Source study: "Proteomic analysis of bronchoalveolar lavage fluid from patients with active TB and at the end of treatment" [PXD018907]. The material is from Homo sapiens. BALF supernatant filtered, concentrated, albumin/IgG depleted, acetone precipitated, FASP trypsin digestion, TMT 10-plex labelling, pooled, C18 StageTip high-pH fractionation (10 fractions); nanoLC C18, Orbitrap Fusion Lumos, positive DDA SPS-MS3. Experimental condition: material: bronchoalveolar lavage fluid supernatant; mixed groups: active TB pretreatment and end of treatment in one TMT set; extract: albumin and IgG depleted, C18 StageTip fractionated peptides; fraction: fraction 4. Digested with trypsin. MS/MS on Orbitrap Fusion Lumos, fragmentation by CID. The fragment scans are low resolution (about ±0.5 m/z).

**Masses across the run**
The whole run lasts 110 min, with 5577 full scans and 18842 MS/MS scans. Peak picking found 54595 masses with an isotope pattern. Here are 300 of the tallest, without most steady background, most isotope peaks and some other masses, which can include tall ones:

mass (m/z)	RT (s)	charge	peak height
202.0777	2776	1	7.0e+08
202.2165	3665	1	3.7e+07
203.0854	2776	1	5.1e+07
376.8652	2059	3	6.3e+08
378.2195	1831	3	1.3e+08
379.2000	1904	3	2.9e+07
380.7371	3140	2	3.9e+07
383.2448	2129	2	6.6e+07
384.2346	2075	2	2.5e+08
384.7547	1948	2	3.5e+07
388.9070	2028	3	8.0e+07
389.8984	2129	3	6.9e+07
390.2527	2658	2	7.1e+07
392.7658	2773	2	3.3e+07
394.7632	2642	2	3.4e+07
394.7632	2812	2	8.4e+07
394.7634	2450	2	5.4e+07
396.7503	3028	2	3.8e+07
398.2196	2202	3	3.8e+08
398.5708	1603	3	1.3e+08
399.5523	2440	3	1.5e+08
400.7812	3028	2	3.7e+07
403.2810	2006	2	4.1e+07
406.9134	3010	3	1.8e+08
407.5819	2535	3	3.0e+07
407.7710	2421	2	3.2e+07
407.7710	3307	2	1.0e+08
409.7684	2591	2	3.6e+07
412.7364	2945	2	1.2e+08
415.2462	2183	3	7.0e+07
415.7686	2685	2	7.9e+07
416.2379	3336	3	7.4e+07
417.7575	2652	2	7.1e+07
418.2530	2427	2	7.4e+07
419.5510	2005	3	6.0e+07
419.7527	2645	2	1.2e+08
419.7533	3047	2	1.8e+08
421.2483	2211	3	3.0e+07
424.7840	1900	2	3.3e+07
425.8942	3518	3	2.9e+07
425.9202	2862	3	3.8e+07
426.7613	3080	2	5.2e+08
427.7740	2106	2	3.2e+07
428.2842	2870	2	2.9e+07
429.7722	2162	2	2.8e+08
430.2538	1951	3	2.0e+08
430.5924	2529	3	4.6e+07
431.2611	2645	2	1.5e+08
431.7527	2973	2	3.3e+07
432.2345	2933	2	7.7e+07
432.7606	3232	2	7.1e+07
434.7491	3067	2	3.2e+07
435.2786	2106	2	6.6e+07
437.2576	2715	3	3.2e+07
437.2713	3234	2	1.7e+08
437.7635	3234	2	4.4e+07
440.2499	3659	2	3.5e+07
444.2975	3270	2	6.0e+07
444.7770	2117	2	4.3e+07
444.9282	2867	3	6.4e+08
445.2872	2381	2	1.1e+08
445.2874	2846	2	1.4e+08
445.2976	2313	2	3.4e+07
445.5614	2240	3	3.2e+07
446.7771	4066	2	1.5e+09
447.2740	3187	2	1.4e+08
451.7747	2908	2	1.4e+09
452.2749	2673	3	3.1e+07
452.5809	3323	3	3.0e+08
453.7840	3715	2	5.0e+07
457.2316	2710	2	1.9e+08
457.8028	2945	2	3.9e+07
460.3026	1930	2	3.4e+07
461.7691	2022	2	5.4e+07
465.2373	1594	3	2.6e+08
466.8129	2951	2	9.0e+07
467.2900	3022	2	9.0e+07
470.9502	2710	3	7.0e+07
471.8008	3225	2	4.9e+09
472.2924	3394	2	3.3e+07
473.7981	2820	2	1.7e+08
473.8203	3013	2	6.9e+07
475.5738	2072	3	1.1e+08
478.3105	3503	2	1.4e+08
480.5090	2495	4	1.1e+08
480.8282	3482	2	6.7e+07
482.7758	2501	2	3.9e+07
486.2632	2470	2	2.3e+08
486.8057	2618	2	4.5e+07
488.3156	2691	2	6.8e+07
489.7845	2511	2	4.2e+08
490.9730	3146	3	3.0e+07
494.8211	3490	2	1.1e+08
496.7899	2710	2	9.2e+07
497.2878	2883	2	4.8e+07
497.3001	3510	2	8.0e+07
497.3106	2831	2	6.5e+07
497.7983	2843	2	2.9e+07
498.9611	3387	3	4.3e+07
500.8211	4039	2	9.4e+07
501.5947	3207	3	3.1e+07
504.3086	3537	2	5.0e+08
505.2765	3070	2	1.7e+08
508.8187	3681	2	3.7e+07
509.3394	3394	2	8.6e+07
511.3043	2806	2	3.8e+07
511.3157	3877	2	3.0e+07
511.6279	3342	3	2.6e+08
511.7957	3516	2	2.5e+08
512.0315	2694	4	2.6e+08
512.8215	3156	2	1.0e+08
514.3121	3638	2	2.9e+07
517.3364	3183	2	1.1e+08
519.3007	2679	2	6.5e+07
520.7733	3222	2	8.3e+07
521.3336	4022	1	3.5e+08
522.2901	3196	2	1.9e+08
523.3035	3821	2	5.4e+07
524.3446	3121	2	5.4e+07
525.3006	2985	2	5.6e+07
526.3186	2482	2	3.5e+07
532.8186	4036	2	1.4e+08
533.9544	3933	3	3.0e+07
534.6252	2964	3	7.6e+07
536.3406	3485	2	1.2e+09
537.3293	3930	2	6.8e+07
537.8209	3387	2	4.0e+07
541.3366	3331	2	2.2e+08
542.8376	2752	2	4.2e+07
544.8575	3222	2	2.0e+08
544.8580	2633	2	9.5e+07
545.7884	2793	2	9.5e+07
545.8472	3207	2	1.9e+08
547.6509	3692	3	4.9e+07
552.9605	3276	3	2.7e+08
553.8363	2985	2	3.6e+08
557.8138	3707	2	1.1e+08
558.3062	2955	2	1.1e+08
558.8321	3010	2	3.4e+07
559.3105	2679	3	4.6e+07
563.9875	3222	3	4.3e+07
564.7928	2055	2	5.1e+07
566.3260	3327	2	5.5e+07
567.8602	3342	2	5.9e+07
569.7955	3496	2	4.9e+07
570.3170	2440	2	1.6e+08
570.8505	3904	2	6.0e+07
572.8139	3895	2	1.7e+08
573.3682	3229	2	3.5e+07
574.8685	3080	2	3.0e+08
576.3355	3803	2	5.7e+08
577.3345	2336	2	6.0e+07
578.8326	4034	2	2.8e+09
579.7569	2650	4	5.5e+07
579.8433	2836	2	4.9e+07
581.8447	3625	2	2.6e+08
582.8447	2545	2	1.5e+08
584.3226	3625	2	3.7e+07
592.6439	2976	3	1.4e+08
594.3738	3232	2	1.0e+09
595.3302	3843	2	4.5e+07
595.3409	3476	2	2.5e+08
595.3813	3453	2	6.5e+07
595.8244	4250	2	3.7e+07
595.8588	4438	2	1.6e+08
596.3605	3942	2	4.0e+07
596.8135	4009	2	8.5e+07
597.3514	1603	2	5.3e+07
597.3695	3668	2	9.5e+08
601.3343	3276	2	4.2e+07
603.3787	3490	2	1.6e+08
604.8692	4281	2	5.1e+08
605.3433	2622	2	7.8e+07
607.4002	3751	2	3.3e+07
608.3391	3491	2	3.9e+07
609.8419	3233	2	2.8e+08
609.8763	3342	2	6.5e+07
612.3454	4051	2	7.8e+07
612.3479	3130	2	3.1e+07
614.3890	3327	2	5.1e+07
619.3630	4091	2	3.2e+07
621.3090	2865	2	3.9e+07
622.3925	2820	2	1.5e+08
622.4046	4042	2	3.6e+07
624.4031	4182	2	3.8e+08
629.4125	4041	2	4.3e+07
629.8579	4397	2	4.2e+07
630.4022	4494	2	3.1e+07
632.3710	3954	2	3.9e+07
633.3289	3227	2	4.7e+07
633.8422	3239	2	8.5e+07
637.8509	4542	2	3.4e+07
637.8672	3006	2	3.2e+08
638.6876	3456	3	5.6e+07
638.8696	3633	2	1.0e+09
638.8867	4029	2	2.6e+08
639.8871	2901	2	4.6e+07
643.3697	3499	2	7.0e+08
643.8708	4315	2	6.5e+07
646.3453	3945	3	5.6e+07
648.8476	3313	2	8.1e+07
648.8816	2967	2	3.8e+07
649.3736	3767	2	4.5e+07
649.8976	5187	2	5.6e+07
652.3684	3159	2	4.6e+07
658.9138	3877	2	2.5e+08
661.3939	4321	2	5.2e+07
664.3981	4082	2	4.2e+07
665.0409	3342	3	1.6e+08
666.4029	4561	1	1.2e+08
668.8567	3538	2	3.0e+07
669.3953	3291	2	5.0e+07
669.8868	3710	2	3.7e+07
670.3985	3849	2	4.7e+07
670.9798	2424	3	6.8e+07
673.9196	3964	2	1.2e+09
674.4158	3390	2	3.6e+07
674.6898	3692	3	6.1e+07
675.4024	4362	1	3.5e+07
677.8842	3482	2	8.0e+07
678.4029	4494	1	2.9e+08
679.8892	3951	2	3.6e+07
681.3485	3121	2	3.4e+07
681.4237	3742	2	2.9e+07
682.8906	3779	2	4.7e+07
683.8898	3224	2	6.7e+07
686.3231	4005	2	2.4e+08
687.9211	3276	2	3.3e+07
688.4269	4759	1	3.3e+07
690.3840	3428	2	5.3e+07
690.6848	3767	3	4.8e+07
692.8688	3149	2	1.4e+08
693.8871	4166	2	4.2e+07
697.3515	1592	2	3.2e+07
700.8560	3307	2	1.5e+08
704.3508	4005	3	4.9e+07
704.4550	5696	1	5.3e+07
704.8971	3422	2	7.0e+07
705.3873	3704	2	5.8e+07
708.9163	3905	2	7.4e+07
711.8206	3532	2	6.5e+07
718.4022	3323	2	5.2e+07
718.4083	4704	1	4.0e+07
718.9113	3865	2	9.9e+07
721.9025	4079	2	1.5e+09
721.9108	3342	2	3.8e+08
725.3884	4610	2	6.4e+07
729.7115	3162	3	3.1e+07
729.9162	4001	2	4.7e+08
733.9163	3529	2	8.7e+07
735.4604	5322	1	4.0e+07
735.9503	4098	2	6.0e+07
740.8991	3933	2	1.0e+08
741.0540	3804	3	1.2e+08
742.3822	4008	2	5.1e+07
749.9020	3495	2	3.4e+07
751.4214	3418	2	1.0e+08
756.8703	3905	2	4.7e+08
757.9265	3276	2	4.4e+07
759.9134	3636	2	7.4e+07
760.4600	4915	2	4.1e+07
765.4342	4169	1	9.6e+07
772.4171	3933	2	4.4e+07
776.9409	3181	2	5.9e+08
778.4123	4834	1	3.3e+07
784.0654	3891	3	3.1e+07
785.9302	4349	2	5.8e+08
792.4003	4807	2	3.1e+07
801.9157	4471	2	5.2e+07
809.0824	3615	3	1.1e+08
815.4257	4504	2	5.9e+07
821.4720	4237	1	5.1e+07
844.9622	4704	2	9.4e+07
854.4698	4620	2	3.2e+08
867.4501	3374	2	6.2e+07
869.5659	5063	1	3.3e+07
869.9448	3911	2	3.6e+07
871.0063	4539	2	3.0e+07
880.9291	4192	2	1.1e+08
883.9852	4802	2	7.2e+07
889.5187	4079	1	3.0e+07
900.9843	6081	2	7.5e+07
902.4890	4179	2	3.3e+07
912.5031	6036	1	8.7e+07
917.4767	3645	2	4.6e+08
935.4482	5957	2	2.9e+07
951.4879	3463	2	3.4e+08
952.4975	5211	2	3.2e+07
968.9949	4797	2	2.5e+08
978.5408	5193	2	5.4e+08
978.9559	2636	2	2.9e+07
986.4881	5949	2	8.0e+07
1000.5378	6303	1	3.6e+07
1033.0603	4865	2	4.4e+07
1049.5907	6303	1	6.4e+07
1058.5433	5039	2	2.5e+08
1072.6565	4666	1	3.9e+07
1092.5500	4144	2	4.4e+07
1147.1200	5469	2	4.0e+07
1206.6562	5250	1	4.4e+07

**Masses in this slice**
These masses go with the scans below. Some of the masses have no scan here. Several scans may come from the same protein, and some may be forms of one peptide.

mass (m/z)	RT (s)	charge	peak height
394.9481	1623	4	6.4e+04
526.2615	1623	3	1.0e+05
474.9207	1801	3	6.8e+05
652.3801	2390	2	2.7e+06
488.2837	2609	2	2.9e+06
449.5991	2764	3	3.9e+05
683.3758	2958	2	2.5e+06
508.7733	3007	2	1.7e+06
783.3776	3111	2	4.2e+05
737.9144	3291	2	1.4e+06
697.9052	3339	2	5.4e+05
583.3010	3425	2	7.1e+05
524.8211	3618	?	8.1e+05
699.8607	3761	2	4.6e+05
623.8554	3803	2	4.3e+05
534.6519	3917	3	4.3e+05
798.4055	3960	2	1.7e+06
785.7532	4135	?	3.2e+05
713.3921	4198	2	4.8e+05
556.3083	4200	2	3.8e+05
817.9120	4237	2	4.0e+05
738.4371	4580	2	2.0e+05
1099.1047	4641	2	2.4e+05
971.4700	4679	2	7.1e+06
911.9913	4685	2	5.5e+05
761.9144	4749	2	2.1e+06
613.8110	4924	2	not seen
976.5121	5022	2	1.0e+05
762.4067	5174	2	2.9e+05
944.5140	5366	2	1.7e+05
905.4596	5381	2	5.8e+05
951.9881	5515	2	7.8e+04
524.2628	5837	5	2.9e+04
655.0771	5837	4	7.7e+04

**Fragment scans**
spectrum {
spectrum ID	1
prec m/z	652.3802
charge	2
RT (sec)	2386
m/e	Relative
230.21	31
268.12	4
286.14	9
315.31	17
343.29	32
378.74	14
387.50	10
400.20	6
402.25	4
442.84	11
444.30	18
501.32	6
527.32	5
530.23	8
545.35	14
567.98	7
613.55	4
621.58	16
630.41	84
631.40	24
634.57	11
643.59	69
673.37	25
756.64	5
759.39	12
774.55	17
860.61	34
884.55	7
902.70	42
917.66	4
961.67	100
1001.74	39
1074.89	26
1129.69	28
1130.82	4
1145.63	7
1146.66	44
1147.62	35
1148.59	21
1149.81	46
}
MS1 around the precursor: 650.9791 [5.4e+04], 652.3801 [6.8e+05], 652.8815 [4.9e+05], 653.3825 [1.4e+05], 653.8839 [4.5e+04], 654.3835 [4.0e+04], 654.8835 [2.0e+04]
Peak assignments:
| m/z | ion |
|---|---|
| 402.25 | y3 |
| 530.23 | y4 |
| 759.39 | y6 |
| 860.61 | y7 |
| 961.67 | y8 |
| 343.29 | b1 |
| 444.30 | b2 |
| 545.35 | b3 |
| 673.37 | b4 |
| 774.55 | b5 |
| 902.70 | b6 |
| 1001.74 | b7 |
| 1129.69 | b8 |
| 286.14 | y2-17 |
| 613.55 | y5-18 |
| 527.32 | b3-18 |
| 756.64 | b5-18 |
| 884.55 | b6-18 |
| 315.31 | a1 |
| 643.59 | prec-18(2+) |
| 1130.82 | b8 M+1 |
Peptide call: (tmt)-LTTQTQVQR
How sure: almost certain, 99%
Source protein: Cysteine-rich secretory protein 3 (CRISP3, P54108)

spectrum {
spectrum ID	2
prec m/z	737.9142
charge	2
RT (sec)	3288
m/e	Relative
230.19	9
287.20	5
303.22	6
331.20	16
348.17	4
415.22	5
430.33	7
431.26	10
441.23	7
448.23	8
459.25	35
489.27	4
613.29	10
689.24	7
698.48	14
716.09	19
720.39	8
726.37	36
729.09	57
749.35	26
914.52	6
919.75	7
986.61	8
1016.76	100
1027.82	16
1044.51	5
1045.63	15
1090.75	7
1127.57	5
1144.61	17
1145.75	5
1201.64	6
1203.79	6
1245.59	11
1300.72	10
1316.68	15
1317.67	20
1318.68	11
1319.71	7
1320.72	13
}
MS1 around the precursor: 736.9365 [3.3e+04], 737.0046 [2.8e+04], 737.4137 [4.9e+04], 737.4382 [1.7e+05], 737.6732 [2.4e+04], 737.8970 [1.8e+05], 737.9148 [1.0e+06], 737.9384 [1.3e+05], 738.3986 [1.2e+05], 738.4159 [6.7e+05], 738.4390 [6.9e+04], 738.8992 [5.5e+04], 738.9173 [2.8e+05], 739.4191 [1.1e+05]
Peak assignments:
| m/z | ion |
|---|---|
| 489.27 | y4 |
| 749.35 | y6 |
| 1016.76 | y9 |
| 1144.61 | y10 |
| 331.20 | b1 |
| 459.25 | b2 |
| 613.29 | b4 |
| 726.37 | b5 |
| 986.61 | b7 |
| 1201.64 | b9 |
| 1300.72 | b10 |
| 1127.57 | y10-17 |
| 441.23 | b2-18 |
| 303.22 | a1 |
| 431.26 | a2 |
| 698.48 | a5 |
| 1045.63 | a8 |
| 729.09 | prec-18(2+) |
| 1145.75 | y10 M+1 |
Peptide call: (tmt)-TQPGLPYSQVR
How sure: almost certain, 99%
Source protein: Neutrophil cytosol factor 2 (NCF2, P19878)

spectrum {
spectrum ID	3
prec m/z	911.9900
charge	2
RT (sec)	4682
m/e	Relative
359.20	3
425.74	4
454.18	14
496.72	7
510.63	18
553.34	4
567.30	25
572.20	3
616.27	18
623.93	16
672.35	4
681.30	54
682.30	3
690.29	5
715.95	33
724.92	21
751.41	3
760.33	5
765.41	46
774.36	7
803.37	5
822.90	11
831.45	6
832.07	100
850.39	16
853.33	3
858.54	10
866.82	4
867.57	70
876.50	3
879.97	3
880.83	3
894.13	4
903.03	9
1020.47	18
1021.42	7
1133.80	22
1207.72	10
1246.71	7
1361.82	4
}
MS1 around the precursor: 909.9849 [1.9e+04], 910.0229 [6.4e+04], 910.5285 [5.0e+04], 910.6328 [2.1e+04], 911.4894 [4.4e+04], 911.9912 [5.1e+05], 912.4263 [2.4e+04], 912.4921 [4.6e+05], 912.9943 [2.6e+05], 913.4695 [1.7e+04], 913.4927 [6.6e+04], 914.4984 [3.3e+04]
Peak assignments:
| m/z | ion |
|---|---|
| 690.29 | y7 |
| 803.37 | y8 |
| 1207.72 | y12 |
| 359.20 | b1 |
| 616.27 | b4 |
| 850.39 | b6 |
| 1020.47 | b8 |
| 1133.80 | b9 |
| 567.30 | b9(2+) |
| 1246.71 | b10 |
| 623.93 | b10(2+) |
| 1361.82 | b11 |
| 681.30 | b11(2+) |
| 724.92 | b12(2+) |
| 774.36 | b13(2+) |
| 832.07 | b14(2+) |
| 867.57 | b15(2+) |
| 715.95 | b12-18(2+) |
| 765.41 | b13-18(2+) |
| 822.90 | b14-18(2+) |
| 858.54 | b15-18(2+) |
| 903.03 | prec-18(2+) |
| 1021.42 | b8 M+1 |
Peptide call: (tmt)-EVGTPHGIILDSVDAA
How sure: almost certain, 99%
Source protein: Hemopexin (HPX, P02790)

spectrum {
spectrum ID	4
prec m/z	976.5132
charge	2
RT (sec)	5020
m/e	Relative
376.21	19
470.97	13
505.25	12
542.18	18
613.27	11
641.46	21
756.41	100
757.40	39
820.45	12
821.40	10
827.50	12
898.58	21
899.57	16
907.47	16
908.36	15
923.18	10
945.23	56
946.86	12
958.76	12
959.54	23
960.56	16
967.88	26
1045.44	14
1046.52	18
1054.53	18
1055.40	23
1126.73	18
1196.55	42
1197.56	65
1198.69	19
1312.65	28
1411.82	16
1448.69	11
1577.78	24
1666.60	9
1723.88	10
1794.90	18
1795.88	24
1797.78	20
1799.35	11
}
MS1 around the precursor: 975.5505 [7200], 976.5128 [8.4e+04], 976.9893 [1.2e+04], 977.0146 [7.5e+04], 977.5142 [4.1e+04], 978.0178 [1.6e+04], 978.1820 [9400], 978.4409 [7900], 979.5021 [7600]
Peak assignments:
| m/z | ion |
|---|---|
| 376.21 | y1 |
| 505.25 | y2 |
| 820.45 | y4 |
| 907.47 | y5 |
| 1054.53 | y6 |
| 1196.55 | y8 |
| 542.18 | b4 |
| 641.46 | b5 |
| 756.41 | b6 |
| 827.50 | b7 |
| 898.58 | b8 |
| 1045.44 | b9 |
| 613.27 | a5 |
| 757.40 | b6 M+1 |
Peptide call: (tmt)-GPSAVDAAFSWEEK(tmt)
How sure: almost certain, 99%
Source protein: Hemopexin (HPX, P02790)

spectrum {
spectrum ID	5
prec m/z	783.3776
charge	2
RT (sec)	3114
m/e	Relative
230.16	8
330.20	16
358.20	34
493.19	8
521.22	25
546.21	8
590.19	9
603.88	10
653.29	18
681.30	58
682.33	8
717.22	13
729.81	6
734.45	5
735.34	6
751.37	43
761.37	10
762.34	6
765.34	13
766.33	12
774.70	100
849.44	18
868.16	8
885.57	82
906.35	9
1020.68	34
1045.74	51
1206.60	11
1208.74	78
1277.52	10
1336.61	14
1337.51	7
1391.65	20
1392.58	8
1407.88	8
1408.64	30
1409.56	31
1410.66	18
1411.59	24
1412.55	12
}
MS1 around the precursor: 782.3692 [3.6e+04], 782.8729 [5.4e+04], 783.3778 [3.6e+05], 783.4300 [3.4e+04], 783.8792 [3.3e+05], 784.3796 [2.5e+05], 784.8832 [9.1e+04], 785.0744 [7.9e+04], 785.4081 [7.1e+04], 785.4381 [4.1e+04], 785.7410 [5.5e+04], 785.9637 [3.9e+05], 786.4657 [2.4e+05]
Peak assignments:
| m/z | ion |
|---|---|
| 546.21 | y4 |
| 717.22 | y6 |
| 885.57 | y8 |
| 1045.74 | y9 |
| 1208.74 | y10 |
| 358.20 | b1 |
| 521.22 | b2 |
| 681.30 | b3 |
| 849.44 | b5 |
| 906.35 | b6 |
| 1020.68 | b7 |
| 1206.60 | b8 |
| 1277.52 | b9 |
| 1391.65 | b10 |
| 761.37 | b4-17 |
| 330.20 | a1 |
| 493.19 | a2 |
| 653.29 | a3 |
| 774.70 | prec-18(2+) |
| 682.33 | b3 M+1 |
| 762.34 | b4-17 M+1 |
| 1392.58 | b10 M+1 |
Peptide call: (tmt)-QYC(cam)PAGNWANR
How sure: almost certain, 99%
Source protein: Cysteine-rich secretory protein 3 (CRISP3, P54108)

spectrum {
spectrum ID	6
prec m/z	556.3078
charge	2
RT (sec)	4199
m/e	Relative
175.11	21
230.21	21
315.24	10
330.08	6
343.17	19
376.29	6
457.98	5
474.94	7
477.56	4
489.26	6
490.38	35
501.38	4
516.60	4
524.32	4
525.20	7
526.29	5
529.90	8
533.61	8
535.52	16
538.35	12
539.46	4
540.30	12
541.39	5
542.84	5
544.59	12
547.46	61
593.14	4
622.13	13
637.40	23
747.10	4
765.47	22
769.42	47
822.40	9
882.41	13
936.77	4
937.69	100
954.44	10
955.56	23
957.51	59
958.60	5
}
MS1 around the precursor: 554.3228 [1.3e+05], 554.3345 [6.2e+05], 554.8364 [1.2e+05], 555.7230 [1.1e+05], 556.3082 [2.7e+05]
Peak assignments:
| m/z | ion |
|---|---|
| 175.11 | y1 |
| 622.13 | y5 |
| 769.42 | y6 |
| 343.17 | b1 |
| 490.38 | b2 |
| 637.40 | b3 |
| 765.47 | b4 |
| 822.40 | b5 |
| 937.69 | b6 |
| 330.08 | y3-17 |
| 376.29 | y6-18(2+) |
| 315.24 | a1 |
| 547.46 | prec-18(2+) |
Peptide call: (tmt)-LFFQGDR
How sure: almost certain, 99%
Source protein: Hemopexin (HPX, P02790)

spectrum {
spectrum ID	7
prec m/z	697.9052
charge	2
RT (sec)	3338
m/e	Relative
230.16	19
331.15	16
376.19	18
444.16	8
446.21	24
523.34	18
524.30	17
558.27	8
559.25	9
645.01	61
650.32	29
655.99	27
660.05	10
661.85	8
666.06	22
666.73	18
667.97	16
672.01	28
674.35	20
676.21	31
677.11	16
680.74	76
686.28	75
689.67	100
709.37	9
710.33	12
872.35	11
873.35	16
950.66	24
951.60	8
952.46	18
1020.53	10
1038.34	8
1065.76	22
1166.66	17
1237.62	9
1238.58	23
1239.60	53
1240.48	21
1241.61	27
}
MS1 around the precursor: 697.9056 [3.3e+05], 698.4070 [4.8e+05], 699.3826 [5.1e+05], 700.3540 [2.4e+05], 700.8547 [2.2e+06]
Peak assignments:
| m/z | ion |
|---|---|
| 376.19 | y1 |
| 523.34 | y2 |
| 709.37 | y4 |
| 331.15 | b1 |
| 444.16 | b2 |
| 558.27 | b3 |
| 686.28 | b4 |
| 872.35 | b6 |
| 689.67 | prec-17(2+) |
Peptide call: (tmt)-TLNQGEFK(tmt)
How sure: almost certain, 99%
Source protein: Protein S100-A9 (S100A9, P06702)

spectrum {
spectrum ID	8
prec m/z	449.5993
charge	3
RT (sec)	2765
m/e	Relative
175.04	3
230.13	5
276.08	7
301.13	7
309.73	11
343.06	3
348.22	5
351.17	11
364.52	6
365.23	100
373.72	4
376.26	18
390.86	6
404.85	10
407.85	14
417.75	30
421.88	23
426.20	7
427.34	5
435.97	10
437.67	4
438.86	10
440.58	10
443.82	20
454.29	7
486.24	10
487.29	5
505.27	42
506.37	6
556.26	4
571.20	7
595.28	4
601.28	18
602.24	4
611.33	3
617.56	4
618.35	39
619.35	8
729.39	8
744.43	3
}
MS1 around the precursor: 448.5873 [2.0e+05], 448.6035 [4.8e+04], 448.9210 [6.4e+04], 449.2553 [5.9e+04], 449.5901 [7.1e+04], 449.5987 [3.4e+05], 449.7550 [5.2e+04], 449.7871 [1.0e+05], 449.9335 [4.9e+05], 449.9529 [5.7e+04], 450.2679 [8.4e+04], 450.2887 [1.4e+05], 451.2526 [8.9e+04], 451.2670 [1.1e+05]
Peak assignments:
| m/z | ion |
|---|---|
| 376.26 | y1 |
| 505.27 | y2 |
| 618.35 | y3 |
| 309.73 | y3(2+) |
| 373.72 | y4(2+) |
| 454.29 | b2 |
| 601.28 | b3 |
| 729.39 | b4 |
| 365.23 | b4(2+) |
| 421.88 | b5(2+) |
| 486.24 | b6(2+) |
| 426.20 | a2 |
| 443.82 | prec-18(3+) |
| 506.37 | y2 M+1 |
| 602.24 | b3 M+1 |
| 619.35 | y3 M+1 |
Peptide call: (tmt)-SHFQIEK(tmt)
How sure: almost certain, 99%
Source protein: Aldo-keto reductase family 1 member B10 (AKR1B10, O60218)

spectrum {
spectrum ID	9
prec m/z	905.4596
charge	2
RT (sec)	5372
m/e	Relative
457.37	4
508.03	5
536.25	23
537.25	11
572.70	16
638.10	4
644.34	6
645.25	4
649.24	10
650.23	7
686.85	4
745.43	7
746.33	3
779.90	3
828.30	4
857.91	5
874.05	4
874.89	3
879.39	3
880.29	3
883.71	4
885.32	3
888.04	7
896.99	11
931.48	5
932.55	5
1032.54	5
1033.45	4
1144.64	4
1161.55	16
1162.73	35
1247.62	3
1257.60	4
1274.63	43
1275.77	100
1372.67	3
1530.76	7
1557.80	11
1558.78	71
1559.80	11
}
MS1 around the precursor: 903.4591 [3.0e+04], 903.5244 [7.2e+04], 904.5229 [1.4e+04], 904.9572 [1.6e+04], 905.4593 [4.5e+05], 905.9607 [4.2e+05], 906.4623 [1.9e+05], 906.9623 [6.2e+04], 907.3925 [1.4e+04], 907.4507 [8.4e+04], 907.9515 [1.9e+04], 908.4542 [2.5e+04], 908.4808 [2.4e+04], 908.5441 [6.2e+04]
Peak assignments:
| m/z | ion |
|---|---|
| 536.25 | y4 |
| 649.24 | y5 |
| 879.39 | y7 |
| 644.34 | b5 |
| 745.43 | b6 |
| 931.48 | b7 |
| 1032.54 | b8 |
| 1161.55 | b9 |
| 1274.63 | b10 |
| 1557.80 | b12 |
| 1144.64 | b9-17 |
| 1257.60 | b10-17 |
| 537.25 | y4 M+1 |
| 746.33 | b6 M+1 |
Peptide call: (tmt)-SGAQATWTELPWPH
How sure: almost certain, 99%
Source protein: Hemopexin (HPX, P02790)

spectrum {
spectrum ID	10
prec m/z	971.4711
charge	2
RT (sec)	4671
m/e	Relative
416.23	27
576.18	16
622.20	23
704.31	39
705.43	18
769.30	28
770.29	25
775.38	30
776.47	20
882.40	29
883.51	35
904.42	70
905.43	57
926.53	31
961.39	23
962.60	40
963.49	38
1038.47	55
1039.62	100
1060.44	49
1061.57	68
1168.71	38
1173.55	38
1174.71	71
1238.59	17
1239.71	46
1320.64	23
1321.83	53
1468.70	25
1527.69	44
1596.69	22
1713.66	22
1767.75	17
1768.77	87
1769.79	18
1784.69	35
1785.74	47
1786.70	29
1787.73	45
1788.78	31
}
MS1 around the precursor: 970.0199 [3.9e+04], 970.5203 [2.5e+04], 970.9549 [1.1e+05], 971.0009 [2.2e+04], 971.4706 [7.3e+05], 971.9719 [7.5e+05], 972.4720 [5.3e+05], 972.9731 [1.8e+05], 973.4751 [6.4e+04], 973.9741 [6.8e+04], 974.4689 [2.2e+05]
Compared with scan 6, the neutral mass is about 830.33 Da heavier. Shared peaks include that scan's y5 and y6. Moved by the same mass: scan 6's b1 to 1173.55 (b9 here), b2 to 1320.64 (b10 here), b6 to 1767.75 (b14 here).
Peak assignments:
| m/z | ion |
|---|---|
| 622.20 | y5 |
| 769.30 | y6 |
| 882.40 | y7 |
| 1038.47 | y9 |
| 1238.59 | y11 |
| 416.23 | b2 |
| 576.18 | b3 |
| 704.31 | b4 |
| 775.38 | b5 |
| 904.42 | b6 |
| 961.39 | b7 |
| 1060.44 | b8 |
| 1173.55 | b9 |
| 1320.64 | b10 |
| 1767.75 | b14 |
| 962.60 | prec-18(2+) |
| 705.43 | b4 M+1 |
Peptide call: (tmt)-GEC(cam)QAEGVLFFQGDR
How sure: almost certain, 99%
Source protein: Hemopexin (HPX, P02790)

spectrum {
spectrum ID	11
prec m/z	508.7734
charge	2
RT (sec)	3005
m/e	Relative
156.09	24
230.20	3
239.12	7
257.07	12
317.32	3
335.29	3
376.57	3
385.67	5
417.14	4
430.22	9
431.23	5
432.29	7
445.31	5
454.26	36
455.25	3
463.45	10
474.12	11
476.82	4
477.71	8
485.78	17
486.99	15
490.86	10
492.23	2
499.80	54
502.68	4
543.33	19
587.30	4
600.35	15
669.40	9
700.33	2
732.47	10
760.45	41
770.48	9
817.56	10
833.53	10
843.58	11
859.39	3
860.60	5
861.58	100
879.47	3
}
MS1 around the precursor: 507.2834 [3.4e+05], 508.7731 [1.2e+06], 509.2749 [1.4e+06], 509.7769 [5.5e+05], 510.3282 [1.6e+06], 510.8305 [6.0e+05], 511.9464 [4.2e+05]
Peak assignments:
| m/z | ion |
|---|---|
| 156.09 | y1 |
| 257.07 | y2 |
| 417.14 | y3 |
| 474.12 | y4 |
| 587.30 | y5 |
| 700.33 | y6 |
| 430.22 | b2 |
| 543.33 | b3 |
| 600.35 | b4 |
| 760.45 | b5 |
| 861.58 | b6 |
| 239.12 | y2-18 |
| 499.80 | prec-18(2+) |
Peptide call: (tmt)-SLLGC(cam)TH
How sure: almost certain, 99%
Source protein: Hemopexin (HPX, P02790)

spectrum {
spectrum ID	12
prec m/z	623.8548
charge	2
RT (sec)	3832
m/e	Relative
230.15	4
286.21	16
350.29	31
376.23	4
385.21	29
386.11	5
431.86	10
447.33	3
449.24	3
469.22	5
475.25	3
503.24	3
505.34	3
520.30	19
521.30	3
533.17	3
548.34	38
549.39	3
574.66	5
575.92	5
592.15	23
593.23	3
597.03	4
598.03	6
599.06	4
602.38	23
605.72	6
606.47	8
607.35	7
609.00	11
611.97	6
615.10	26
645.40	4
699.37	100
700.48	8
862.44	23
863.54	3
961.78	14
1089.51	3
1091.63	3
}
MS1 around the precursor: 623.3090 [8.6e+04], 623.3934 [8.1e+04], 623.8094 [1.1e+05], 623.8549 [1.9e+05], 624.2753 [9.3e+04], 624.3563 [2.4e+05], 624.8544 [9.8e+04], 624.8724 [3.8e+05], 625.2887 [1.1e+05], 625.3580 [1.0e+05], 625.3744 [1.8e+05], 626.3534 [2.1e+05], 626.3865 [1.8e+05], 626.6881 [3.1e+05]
Peak assignments:
| m/z | ion |
|---|---|
| 376.23 | y1 |
| 505.34 | y2 |
| 602.38 | y3 |
| 699.37 | y4 |
| 350.29 | y4(2+) |
| 862.44 | y5 |
| 431.86 | y5(2+) |
| 961.78 | y6 |
| 286.21 | b2 |
| 385.21 | b3 |
| 548.34 | b4 |
| 645.40 | b5 |
| 520.30 | a4 |
| 615.10 | prec-18(2+) |
| 386.11 | b3 M+1 |
| 549.39 | b4 M+1 |
| 700.48 | y4 M+1 |
| 863.54 | y5 M+1 |
Peptide call: VWVYPPEK(tmt)
How sure: almost certain, 99%
Source protein: Hemopexin (HPX, P02790)

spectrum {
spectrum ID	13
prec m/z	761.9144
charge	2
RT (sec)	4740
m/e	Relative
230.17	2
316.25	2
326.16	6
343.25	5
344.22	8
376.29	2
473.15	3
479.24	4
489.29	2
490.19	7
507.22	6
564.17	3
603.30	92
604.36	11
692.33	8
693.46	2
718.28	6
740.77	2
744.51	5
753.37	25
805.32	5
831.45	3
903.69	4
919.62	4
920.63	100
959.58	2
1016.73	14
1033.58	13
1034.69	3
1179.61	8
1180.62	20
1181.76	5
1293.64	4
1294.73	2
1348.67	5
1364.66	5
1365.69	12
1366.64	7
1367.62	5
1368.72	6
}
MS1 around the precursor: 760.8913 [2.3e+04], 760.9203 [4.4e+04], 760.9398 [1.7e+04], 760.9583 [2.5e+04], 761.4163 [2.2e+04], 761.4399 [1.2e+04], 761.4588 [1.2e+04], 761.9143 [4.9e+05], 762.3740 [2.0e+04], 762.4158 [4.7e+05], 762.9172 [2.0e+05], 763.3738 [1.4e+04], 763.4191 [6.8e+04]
Peak assignments:
| m/z | ion |
|---|---|
| 343.25 | y3 |
| 603.30 | y5 |
| 718.28 | y6 |
| 831.45 | y7 |
| 959.58 | y8 |
| 1016.73 | y9 |
| 1179.61 | y10 |
| 344.22 | b1 |
| 507.22 | b2 |
| 564.17 | b3 |
| 692.33 | b4 |
| 805.32 | b5 |
| 920.63 | b6 |
| 1033.58 | b7 |
| 1180.62 | b8 |
| 1348.67 | b10 |
| 326.16 | y3-17 |
| 473.15 | y4-17 |
| 489.29 | b2-18 |
| 316.25 | a1 |
| 479.24 | a2 |
| 604.36 | y5 M+1 |
| 693.46 | b4 M+1 |
| 1034.69 | b7 M+1 |
| 1181.76 | b8 M+1 |
Peptide call: (tmt)-NYGQLDIFPAR
How sure: almost certain, 99%
Source protein: Mucin-1 (MUC1, P15941)

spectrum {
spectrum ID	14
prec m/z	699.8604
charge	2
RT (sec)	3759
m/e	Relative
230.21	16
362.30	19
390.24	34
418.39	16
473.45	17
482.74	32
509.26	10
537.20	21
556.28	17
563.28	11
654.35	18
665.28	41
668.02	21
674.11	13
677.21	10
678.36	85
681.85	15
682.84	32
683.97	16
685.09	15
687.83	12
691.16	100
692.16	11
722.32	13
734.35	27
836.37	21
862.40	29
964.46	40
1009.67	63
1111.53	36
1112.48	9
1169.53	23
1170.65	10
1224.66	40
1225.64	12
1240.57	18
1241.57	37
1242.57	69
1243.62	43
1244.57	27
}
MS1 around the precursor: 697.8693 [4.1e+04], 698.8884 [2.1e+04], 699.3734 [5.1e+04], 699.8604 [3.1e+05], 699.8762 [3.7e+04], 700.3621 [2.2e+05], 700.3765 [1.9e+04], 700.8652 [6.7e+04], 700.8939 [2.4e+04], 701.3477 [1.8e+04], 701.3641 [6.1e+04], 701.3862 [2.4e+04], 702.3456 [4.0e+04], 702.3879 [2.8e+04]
Peak assignments:
| m/z | ion |
|---|---|
| 563.28 | y4 |
| 734.35 | y6 |
| 862.40 | y7 |
| 1009.67 | y8 |
| 390.24 | b1 |
| 537.20 | b2 |
| 665.28 | b3 |
| 722.32 | b4 |
| 836.37 | b5 |
| 964.46 | b6 |
| 1111.53 | b7 |
| 1224.66 | b8 |
| 362.30 | a1 |
| 509.26 | a2 |
| 691.16 | prec-18(2+) |
| 1112.48 | b7 M+1 |
| 1225.64 | b8 M+1 |
Peptide call: (tmt)-C(cam)FQGNQFLR
How sure: almost certain, 99%
Source protein: Hemopexin (HPX, P02790)

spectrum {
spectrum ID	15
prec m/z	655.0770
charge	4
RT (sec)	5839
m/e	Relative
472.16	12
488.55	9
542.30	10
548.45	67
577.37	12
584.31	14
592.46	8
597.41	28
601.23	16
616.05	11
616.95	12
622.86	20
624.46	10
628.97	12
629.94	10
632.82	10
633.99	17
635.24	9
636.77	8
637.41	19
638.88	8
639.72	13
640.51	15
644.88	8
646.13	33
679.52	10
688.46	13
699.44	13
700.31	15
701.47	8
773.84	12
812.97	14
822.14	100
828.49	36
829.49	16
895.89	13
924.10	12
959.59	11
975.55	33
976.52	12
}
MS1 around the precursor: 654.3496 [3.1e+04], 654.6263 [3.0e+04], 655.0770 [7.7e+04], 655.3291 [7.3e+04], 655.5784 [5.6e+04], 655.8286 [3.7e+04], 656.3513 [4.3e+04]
Peak assignments:
| m/z | ion |
|---|---|
| 472.16 | y3 |
| 601.23 | y4 |
| 700.31 | y5 |
| 639.72 | y11(2+) |
| 688.46 | y12(2+) |
| 773.84 | y14(2+) |
| 822.14 | y15(2+) |
| 548.45 | y15(3+) |
| 895.89 | y16(2+) |
| 699.44 | b4 |
| 828.49 | b5 |
| 975.55 | b6 |
| 924.10 | b15(2+) |
| 959.59 | b16(2+) |
| 584.31 | b3 or y4-17 |
| 701.47 | y5 M+1 |
| 829.49 | b5 M+1 |
| 976.52 | b6 M+1 |
Peptide call: (tmt)-LLQDEFPGIPSPLDAAVEC(cam)HR plus an aluminium ion in place of three protons (+23.958 Da), site not determined
How sure: highly likely, 90%
Source protein: Hemopexin (HPX, P02790)

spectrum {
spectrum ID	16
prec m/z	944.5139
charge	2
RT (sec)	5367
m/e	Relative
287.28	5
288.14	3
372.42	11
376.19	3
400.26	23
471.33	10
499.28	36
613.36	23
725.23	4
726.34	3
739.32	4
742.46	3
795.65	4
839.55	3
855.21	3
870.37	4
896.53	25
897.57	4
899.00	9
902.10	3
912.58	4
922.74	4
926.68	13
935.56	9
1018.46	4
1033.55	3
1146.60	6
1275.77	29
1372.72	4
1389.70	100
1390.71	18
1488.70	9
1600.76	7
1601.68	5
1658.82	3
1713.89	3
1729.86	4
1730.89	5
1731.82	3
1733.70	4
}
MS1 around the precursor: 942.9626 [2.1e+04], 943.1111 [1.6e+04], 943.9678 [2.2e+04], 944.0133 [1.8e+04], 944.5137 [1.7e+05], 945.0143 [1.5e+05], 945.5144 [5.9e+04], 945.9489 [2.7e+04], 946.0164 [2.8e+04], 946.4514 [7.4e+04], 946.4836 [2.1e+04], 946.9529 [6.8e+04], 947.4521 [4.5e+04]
Peak assignments:
| m/z | ion |
|---|---|
| 288.14 | y2 |
| 613.36 | y5 |
| 742.46 | y6 |
| 1018.46 | y8 |
| 1389.70 | y11 |
| 1488.70 | y12 |
| 287.28 | b1 |
| 400.26 | b2 |
| 499.28 | b3 |
| 870.37 | b6 |
| 1033.55 | b7 |
| 1146.60 | b8 |
| 1275.77 | b9 |
| 1372.72 | b10 |
| 1600.76 | b12 |
| 1713.89 | b13 |
| 372.42 | a2 |
| 471.33 | a3 |
| 935.56 | prec-18(2+) |
| 1390.71 | y11 M+1 |
| 1601.68 | b12 M+1 |
Peptide call: (tmt)-GLVPC(cam)NYLEPVELR
How sure: almost certain, 99%
Source protein: Neutrophil cytosol factor 2 (NCF2, P19878)

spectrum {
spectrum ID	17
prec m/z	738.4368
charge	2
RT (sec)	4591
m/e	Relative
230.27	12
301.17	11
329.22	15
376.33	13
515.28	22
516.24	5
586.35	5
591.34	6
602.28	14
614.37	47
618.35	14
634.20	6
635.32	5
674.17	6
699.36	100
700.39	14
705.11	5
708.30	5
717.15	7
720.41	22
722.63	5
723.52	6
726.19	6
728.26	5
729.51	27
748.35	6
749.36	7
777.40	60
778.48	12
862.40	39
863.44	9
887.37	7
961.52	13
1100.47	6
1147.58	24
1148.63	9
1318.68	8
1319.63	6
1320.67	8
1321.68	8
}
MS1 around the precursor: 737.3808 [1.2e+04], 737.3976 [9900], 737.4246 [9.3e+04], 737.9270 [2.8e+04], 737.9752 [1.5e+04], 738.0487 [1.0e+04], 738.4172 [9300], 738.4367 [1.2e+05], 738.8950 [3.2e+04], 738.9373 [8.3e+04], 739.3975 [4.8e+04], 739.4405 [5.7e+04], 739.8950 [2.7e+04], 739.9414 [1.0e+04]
Compared with scan 12, the neutral mass is about 229.16 Da heavier. Recurring here: scan 12's y1, y3, y4, y5 and y6. Moved by the same mass: that scan's b2 to 515.28, b3 to 614.37, b4 to 777.40.
Peak assignments:
| m/z | ion |
|---|---|
| 376.33 | y1 |
| 602.28 | y3 |
| 699.36 | y4 |
| 862.40 | y5 |
| 961.52 | y6 |
| 1147.58 | y7 |
| 329.22 | b1 |
| 515.28 | b2 |
| 614.37 | b3 |
| 777.40 | b4 |
| 1100.47 | b7 |
| 301.17 | a1 |
| 586.35 | a3 |
| 749.36 | a4 |
| 729.51 | prec-18(2+) |
| 516.24 | b2 M+1 |
| 700.39 | y4 M+1 |
| 778.48 | b4 M+1 |
| 863.44 | y5 M+1 |
| 1148.63 | y7 M+1 |
Peptide call: (tmt)-VWVYPPEK(tmt)
How sure: almost certain, 99%
Source protein: Hemopexin (HPX, P02790)

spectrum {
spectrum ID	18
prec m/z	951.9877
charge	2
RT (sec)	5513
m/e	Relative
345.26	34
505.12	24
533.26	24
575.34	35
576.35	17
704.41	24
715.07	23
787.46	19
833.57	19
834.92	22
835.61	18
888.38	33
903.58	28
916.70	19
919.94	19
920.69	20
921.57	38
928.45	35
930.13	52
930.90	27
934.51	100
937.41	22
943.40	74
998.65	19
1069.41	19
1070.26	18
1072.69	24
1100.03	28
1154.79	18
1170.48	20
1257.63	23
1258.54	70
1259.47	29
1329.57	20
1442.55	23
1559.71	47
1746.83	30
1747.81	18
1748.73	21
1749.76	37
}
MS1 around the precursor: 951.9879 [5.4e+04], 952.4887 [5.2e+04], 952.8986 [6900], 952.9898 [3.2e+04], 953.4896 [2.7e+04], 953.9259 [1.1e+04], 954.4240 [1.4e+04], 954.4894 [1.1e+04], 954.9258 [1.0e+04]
Peak assignments:
| m/z | ion |
|---|---|
| 575.34 | y5 |
| 704.41 | y6 |
| 835.61 | y7 |
| 998.65 | y8 |
| 1069.41 | y9 |
| 1170.48 | y10 |
| 1257.63 | y11 |
| 345.26 | b1 |
| 533.26 | b3 |
| 943.40 | prec-18(2+) |
| 576.35 | y5 M+1 |
Peptide call: (tmt)-N(deam)TSISTAYMELSSLR
How sure: highly likely, 95%
Source protein: Immunoglobulin heavy variable 1-8 (IGHV1-8, P0DP01)

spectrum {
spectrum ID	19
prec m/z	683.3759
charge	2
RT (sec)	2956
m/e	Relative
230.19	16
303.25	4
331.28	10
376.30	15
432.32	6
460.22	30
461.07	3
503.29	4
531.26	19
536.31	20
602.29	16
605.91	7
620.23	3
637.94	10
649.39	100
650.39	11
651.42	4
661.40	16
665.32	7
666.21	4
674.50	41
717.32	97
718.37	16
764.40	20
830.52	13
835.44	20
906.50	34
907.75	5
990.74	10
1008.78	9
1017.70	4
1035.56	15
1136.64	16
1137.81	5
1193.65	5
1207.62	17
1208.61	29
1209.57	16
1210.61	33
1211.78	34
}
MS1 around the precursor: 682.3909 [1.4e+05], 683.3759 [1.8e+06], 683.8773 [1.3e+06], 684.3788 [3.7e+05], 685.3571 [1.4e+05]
Peak assignments:
| m/z | ion |
|---|---|
| 376.30 | y1 |
| 536.31 | y2 |
| 649.39 | y3 |
| 764.40 | y4 |
| 835.44 | y5 |
| 906.50 | y6 |
| 1035.56 | y7 |
| 331.28 | b1 |
| 460.22 | b2 |
| 531.26 | b3 |
| 602.29 | b4 |
| 717.32 | b5 |
| 830.52 | b6 |
| 303.25 | a1 |
| 432.32 | a2 |
| 503.29 | a3 |
| 674.50 | prec-18(2+) |
| 461.07 | b2 M+1 |
| 650.39 | y3 M+1 |
| 718.37 | b5 M+1 |
Peptide call: (tmt)-TEAADLC(cam)K(tmt)
How sure: almost certain, 99%
Source protein: CD44 antigen (CD44, P16070)

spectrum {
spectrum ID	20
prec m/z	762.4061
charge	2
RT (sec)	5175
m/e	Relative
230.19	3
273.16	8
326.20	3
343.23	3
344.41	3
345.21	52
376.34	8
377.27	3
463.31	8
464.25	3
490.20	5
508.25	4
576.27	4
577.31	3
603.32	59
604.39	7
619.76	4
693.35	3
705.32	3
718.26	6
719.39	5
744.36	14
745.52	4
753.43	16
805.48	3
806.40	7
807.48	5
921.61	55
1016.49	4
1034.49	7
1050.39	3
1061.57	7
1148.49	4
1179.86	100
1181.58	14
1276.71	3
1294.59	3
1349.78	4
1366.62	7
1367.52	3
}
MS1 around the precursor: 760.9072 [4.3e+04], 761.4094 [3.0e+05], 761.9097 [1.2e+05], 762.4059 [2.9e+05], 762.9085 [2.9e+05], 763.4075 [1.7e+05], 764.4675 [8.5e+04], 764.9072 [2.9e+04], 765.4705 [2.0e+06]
Compared with scan 13, the neutral mass is about 0.98 Da heavier. Recurring here: scan 13's y3, y5 and y6.
Peak assignments:
| m/z | ion |
|---|---|
| 343.23 | y3 |
| 603.32 | y5 |
| 718.26 | y6 |
| 345.21 | b1 |
| 508.25 | b2 |
| 693.35 | b4 |
| 806.40 | b5 |
| 921.61 | b6 |
| 1034.49 | b7 |
| 1181.58 | b8 |
| 1349.78 | b10 |
| 326.20 | y3-17 |
| 753.43 | prec-18(2+) |
| 604.39 | y5 M+1 |
Peptide call: (tmt)-N(deam)YGQLDIFPAR
How sure: almost certain, 99%
Source protein: Mucin-1 (MUC1, P15941)

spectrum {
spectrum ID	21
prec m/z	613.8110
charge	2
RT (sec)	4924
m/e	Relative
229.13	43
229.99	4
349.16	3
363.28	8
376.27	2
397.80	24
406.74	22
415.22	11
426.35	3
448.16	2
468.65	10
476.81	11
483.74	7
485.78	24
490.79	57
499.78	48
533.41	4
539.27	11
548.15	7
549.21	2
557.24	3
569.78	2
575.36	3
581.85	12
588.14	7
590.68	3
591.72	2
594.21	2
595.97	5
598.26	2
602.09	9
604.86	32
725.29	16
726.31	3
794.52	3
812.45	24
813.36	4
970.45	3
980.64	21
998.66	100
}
Peak assignments:
| m/z | ion |
|---|---|
| 229.13 | y2 |
| 415.22 | y3 |
| 588.14 | b3 |
| 725.29 | b4 |
| 812.45 | b5 |
| 406.74 | b5(2+) |
| 998.66 | b6 |
| 499.78 | b6(2+) |
| 794.52 | b5-18 |
| 397.80 | b5-18(2+) |
| 980.64 | b6-18 |
| 539.27 | b7-18(2+) |
| 970.45 | a6 |
| 604.86 | prec-18(2+) |
| 726.31 | b4 M+1 |
| 813.36 | b5 M+1 |
Peptide call: (tmt)-DGWHSWPI
How sure: highly likely, 95%
Source protein: Hemopexin (HPX, P02790)

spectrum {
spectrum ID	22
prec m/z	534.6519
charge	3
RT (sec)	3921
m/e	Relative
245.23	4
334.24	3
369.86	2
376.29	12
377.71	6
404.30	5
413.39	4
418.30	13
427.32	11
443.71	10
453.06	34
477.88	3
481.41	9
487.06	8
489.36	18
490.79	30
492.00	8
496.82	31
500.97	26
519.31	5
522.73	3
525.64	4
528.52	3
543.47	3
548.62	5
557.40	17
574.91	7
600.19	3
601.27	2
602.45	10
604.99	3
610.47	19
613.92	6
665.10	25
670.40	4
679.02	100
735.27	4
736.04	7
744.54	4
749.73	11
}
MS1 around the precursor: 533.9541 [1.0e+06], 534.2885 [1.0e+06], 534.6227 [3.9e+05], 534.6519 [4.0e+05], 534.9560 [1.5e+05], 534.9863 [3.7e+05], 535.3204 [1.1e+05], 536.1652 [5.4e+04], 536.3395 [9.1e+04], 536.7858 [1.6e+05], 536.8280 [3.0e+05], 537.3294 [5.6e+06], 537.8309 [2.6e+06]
Peak assignments:
| m/z | ion |
|---|---|
| 376.29 | y1 |
| 489.36 | y2 |
| 602.45 | y3 |
| 749.73 | y4 |
| 377.71 | b5(2+) |
| 427.32 | b6(2+) |
| 500.97 | b7(2+) |
| 557.40 | b8(2+) |
| 418.30 | b6-18(2+) |
Peptide call: (tmt)-QGHN(deam)SVFLIK(tmt)
How sure: about even, 60%
Runners-up: (tmt)-Q(deam)GHNSVFLIK(tmt) (less likely, 35%)
These differ only in where the modification sits.
Source protein: Hemopexin (HPX, P02790)

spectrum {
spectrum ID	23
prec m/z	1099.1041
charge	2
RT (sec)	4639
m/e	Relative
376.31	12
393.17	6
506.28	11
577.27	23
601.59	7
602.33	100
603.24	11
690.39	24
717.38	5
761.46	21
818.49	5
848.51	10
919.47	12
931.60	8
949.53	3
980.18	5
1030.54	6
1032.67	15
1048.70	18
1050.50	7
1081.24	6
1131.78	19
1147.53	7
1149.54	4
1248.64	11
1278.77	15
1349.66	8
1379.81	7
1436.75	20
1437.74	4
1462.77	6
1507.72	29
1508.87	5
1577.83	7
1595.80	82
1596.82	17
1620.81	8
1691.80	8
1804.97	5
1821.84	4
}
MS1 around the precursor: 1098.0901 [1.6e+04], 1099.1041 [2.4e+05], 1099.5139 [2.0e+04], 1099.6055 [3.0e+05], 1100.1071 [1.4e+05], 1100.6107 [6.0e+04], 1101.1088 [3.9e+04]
Peak assignments:
| m/z | ion |
|---|---|
| 376.31 | y1 |
| 602.33 | y3 |
| 717.38 | y4 |
| 818.49 | y5 |
| 919.47 | y6 |
| 1048.70 | y7 |
| 1147.53 | y8 |
| 1248.64 | y9 |
| 1349.66 | y10 |
| 1436.75 | y11 |
| 1507.72 | y12 |
| 1620.81 | y13 |
| 1691.80 | y14 |
| 1804.97 | y15 |
| 393.17 | b1 |
| 506.28 | b2 |
| 577.27 | b3 |
| 690.39 | b4 |
| 761.46 | b5 |
| 848.51 | b6 |
| 949.53 | b7 |
| 1050.50 | b8 |
| 1149.54 | b9 |
| 1278.77 | b10 |
| 1379.81 | b11 |
| 1595.80 | b13 |
| 1821.84 | b15 |
| 1030.54 | y7-18 |
| 931.60 | b7-18 |
| 1032.67 | b8-18 |
| 1131.78 | b9-18 |
| 1462.77 | b12-18 |
| 1577.83 | b13-18 |
| 603.24 | y3 M+1 |
| 1437.74 | y11 M+1 |
| 1508.87 | y12 M+1 |
| 1596.82 | b13 M+1 |
Peptide call: (tmt)-YIAIASTTVETTDPEK(tmt)
How sure: almost certain, 99%
Source protein: Rab GDP dissociation inhibitor alpha (GDI1, P31150)

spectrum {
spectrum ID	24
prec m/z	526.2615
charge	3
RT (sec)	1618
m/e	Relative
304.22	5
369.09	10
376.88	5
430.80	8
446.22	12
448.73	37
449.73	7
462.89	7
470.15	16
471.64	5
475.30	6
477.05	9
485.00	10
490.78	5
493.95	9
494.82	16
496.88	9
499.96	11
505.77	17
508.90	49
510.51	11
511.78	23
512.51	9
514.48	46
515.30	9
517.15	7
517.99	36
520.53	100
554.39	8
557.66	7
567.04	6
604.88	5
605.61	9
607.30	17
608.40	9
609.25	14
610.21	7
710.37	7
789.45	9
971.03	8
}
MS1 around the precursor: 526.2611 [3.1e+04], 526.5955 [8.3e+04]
Peak assignments:
| m/z | ion |
|---|---|
| 369.09 | y3 |
| 470.15 | y4 |
| 607.30 | y5 |
| 304.22 | y5(2+) |
| 485.00 | y8(2+) |
| 446.22 | b2 |
| 609.25 | b3 |
| 554.39 | b7(2+) |
| 604.88 | b8(2+) |
| 520.53 | prec-18(3+) |
| 610.21 | b3 M+1 |
Peptide call: (tmt)-SEYPTYHTHGR
How sure: almost certain, 98%
Source protein: Mucin-1 (MUC1, P15941)

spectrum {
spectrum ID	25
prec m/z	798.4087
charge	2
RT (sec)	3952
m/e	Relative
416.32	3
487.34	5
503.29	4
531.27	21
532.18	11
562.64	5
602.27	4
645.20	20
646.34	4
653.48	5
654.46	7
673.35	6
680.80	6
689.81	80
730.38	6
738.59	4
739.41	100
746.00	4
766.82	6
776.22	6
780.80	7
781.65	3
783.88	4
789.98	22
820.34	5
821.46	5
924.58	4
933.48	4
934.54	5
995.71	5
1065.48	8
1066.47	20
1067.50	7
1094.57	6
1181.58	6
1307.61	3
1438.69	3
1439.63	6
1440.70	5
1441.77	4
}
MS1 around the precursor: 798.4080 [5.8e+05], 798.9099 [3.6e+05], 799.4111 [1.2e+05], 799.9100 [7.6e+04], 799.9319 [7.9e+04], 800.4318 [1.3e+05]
Peak assignments:
| m/z | ion |
|---|---|
| 776.22 | y7 |
| 1065.48 | y10 |
| 416.32 | b2 |
| 531.27 | b3 |
| 602.27 | b4 |
| 673.35 | b5 |
| 820.34 | b6 |
| 933.48 | b7 |
| 645.20 | y6-18 |
| 646.34 | y6-18 M+1 |
Peptide call: (tmt)-SVDAAFIC(cam)PGSSR
How sure: almost certain, 99%
Source protein: Hemopexin (HPX, P02790)

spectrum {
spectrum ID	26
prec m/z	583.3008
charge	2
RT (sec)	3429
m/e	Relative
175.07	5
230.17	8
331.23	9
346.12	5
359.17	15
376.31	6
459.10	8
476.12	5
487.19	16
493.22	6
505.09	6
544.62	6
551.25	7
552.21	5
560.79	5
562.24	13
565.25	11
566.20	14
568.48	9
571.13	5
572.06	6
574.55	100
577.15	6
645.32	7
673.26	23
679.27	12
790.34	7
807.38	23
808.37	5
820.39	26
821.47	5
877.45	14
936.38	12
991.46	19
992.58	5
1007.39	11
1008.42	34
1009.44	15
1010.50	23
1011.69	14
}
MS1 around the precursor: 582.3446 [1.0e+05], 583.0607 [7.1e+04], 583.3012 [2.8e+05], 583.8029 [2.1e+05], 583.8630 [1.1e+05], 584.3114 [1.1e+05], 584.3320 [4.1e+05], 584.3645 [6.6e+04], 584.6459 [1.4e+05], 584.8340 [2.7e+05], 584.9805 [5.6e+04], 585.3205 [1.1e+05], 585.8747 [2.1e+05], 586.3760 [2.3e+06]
Peak assignments:
| m/z | ion |
|---|---|
| 175.07 | y1 |
| 346.12 | y3 |
| 493.22 | y4 |
| 679.27 | y5 |
| 807.38 | y6 |
| 359.17 | b1 |
| 487.19 | b2 |
| 673.26 | b3 |
| 820.39 | b4 |
| 877.45 | b5 |
| 991.46 | b6 |
| 476.12 | y4-17 |
| 790.34 | y6-17 |
| 331.23 | a1 |
| 459.10 | a2 |
| 645.32 | a3 |
| 574.55 | prec-18(2+) |
| 808.37 | y6 M+1 |
| 821.47 | b4 M+1 |
| 992.58 | b6 M+1 |
Peptide call: (tmt)-EQWFGNR
How sure: almost certain, 99%
Source protein: CD44 antigen (CD44, P16070)

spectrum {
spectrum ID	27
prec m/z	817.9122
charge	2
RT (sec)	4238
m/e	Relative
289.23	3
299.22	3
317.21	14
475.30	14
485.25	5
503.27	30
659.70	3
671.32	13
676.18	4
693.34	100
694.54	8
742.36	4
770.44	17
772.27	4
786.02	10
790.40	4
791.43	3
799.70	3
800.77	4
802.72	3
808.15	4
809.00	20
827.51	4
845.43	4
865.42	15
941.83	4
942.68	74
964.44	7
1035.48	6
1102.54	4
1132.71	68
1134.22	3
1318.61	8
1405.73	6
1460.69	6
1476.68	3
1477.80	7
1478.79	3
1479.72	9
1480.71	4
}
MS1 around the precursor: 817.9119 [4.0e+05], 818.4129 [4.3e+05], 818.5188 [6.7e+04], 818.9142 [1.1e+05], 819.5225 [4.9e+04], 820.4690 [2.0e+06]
Peak assignments:
| m/z | ion |
|---|---|
| 693.34 | y6 |
| 865.42 | y8 |
| 964.44 | y9 |
| 1035.48 | y10 |
| 1132.71 | y11 |
| 1318.61 | y12 |
| 317.21 | b1 |
| 503.27 | b2 |
| 671.32 | b4 |
| 770.44 | b5 |
| 827.51 | b6 |
| 942.68 | b7 |
| 1102.54 | b8 |
| 1460.69 | b12 |
| 790.40 | y7-18 |
| 485.25 | b2-18 |
| 289.23 | a1 |
| 475.30 | a2 |
| 742.36 | a5 |
| 809.00 | prec-18(2+) |
| 694.54 | y6 M+1 |
Peptide call: (tmt)-SWPAVGN(deam)C(cam)SSALR
How sure: almost certain, 99%
Source protein: Hemopexin (HPX, P02790)

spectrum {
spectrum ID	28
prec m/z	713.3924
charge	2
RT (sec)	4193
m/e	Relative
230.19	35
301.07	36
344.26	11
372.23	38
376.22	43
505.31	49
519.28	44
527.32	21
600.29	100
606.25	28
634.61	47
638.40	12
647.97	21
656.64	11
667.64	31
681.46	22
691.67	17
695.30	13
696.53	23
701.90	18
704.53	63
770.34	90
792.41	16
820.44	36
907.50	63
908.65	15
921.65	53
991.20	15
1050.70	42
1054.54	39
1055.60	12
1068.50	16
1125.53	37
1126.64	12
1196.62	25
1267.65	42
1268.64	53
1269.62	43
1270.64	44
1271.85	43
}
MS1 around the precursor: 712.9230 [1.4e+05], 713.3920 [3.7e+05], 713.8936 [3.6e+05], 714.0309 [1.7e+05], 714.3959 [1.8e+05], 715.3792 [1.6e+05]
Relative to scan 4, the neutral mass is about 526.24 Da lighter. Shared peaks include scan 4's y1, y2, y4, y5 and y6. Moved by the same mass: scan 4's b7 to 301.07 (b1 here), b8 to 372.23 (b2 here), b9 to 519.28 (b3 here).
Peak assignments:
| m/z | ion |
|---|---|
| 376.22 | y1 |
| 505.31 | y2 |
| 820.44 | y4 |
| 907.50 | y5 |
| 1054.54 | y6 |
| 1125.53 | y7 |
| 301.07 | b1 |
| 372.23 | b2 |
| 519.28 | b3 |
| 606.25 | b4 |
| 792.41 | b5 |
| 344.26 | a2 |
| 704.53 | prec-18(2+) |
| 908.65 | y5 M+1 |
| 1055.60 | y6 M+1 |
| 1126.64 | y7 M+1 |
Peptide call: (tmt)-AAFSWEEK(tmt)
How sure: almost certain, 99%
Source protein: Hemopexin (HPX, P02790)

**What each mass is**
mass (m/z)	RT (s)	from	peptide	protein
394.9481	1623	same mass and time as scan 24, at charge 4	(tmt)-SEYPTYHTHGR	MUC1
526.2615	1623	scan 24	(tmt)-SEYPTYHTHGR	MUC1
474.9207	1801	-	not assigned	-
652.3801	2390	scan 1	(tmt)-LTTQTQVQR	CRISP3
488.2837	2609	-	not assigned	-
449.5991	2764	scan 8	(tmt)-SHFQIEK(tmt)	AKR1B10
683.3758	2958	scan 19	(tmt)-TEAADLC(cam)K(tmt)	CD44
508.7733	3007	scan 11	(tmt)-SLLGC(cam)TH	HPX
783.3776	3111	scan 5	(tmt)-QYC(cam)PAGNWANR	CRISP3
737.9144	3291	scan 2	(tmt)-TQPGLPYSQVR	NCF2
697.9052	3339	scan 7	(tmt)-TLNQGEFK(tmt)	S100A9
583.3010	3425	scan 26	(tmt)-EQWFGNR	CD44
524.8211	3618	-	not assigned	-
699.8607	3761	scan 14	(tmt)-C(cam)FQGNQFLR	HPX
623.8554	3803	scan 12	VWVYPPEK(tmt)	HPX
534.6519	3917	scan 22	(tmt)-QGHN(deam)SVFLIK(tmt) (site uncertain)	HPX
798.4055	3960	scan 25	(tmt)-SVDAAFIC(cam)PGSSR	HPX
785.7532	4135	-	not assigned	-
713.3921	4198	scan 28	(tmt)-AAFSWEEK(tmt)	HPX
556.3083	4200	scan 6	(tmt)-LFFQGDR	HPX
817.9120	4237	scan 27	(tmt)-SWPAVGN(deam)C(cam)SSALR	HPX
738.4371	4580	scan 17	(tmt)-VWVYPPEK(tmt)	HPX
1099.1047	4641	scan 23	(tmt)-YIAIASTTVETTDPEK(tmt)	GDI1
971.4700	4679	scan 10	(tmt)-GEC(cam)QAEGVLFFQGDR	HPX
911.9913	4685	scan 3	(tmt)-EVGTPHGIILDSVDAA	HPX
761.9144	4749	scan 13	(tmt)-NYGQLDIFPAR	MUC1
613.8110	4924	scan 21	(tmt)-DGWHSWPI	HPX
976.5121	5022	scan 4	(tmt)-GPSAVDAAFSWEEK(tmt)	HPX
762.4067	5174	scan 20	(tmt)-N(deam)YGQLDIFPAR	MUC1
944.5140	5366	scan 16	(tmt)-GLVPC(cam)NYLEPVELR	NCF2
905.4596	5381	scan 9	(tmt)-SGAQATWTELPWPH	HPX
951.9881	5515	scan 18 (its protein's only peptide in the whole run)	(tmt)-N(deam)TSISTAYMELSSLR	IGHV1-8 (rests on one peptide)
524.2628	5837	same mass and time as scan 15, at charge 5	(tmt)-LLQDEFPGIPSPLDAAVEC(cam)HR + an aluminium ion in place of three protons (+23.958 Da) (site open)	HPX
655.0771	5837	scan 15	(tmt)-LLQDEFPGIPSPLDAAVEC(cam)HR + an aluminium ion in place of three protons (+23.958 Da) (site open)	HPX

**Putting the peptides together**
- Scans 1 and 5: 2 peptides of Cysteine-rich secretory protein 3 (CRISP3, P54108). These scans cover residues 32-40 and 170-180 of its 245 residues.
- Scans 2 and 16: 2 peptides of Neutrophil cytosol factor 2 (NCF2, P19878). These scans cover residues 287-300 and 366-376 of its 526 residues.
- Scans 3, 4, 6, 9, 10, 11, 12, 14, 15, 17, 21, 22, 25, 27 and 28: 14 peptides of Hemopexin (HPX, P02790). These scans cover residues 103-112, 116-123, 131-166, 181-193, 200-208, 290-297, 304-317, 348-371, 387-400 and 456-462 of its 462 residues.
- Scans 13, 20 and 24: 2 peptides of Mucin-1 (MUC1, P15941). These scans cover residues 1190-1200 and 1207-1217 of its 1255 residues.
- Scans 19 and 26: 2 peptides of CD44 antigen (CD44, P16070). These scans cover residues 47-54 and 401-407 of its 742 residues.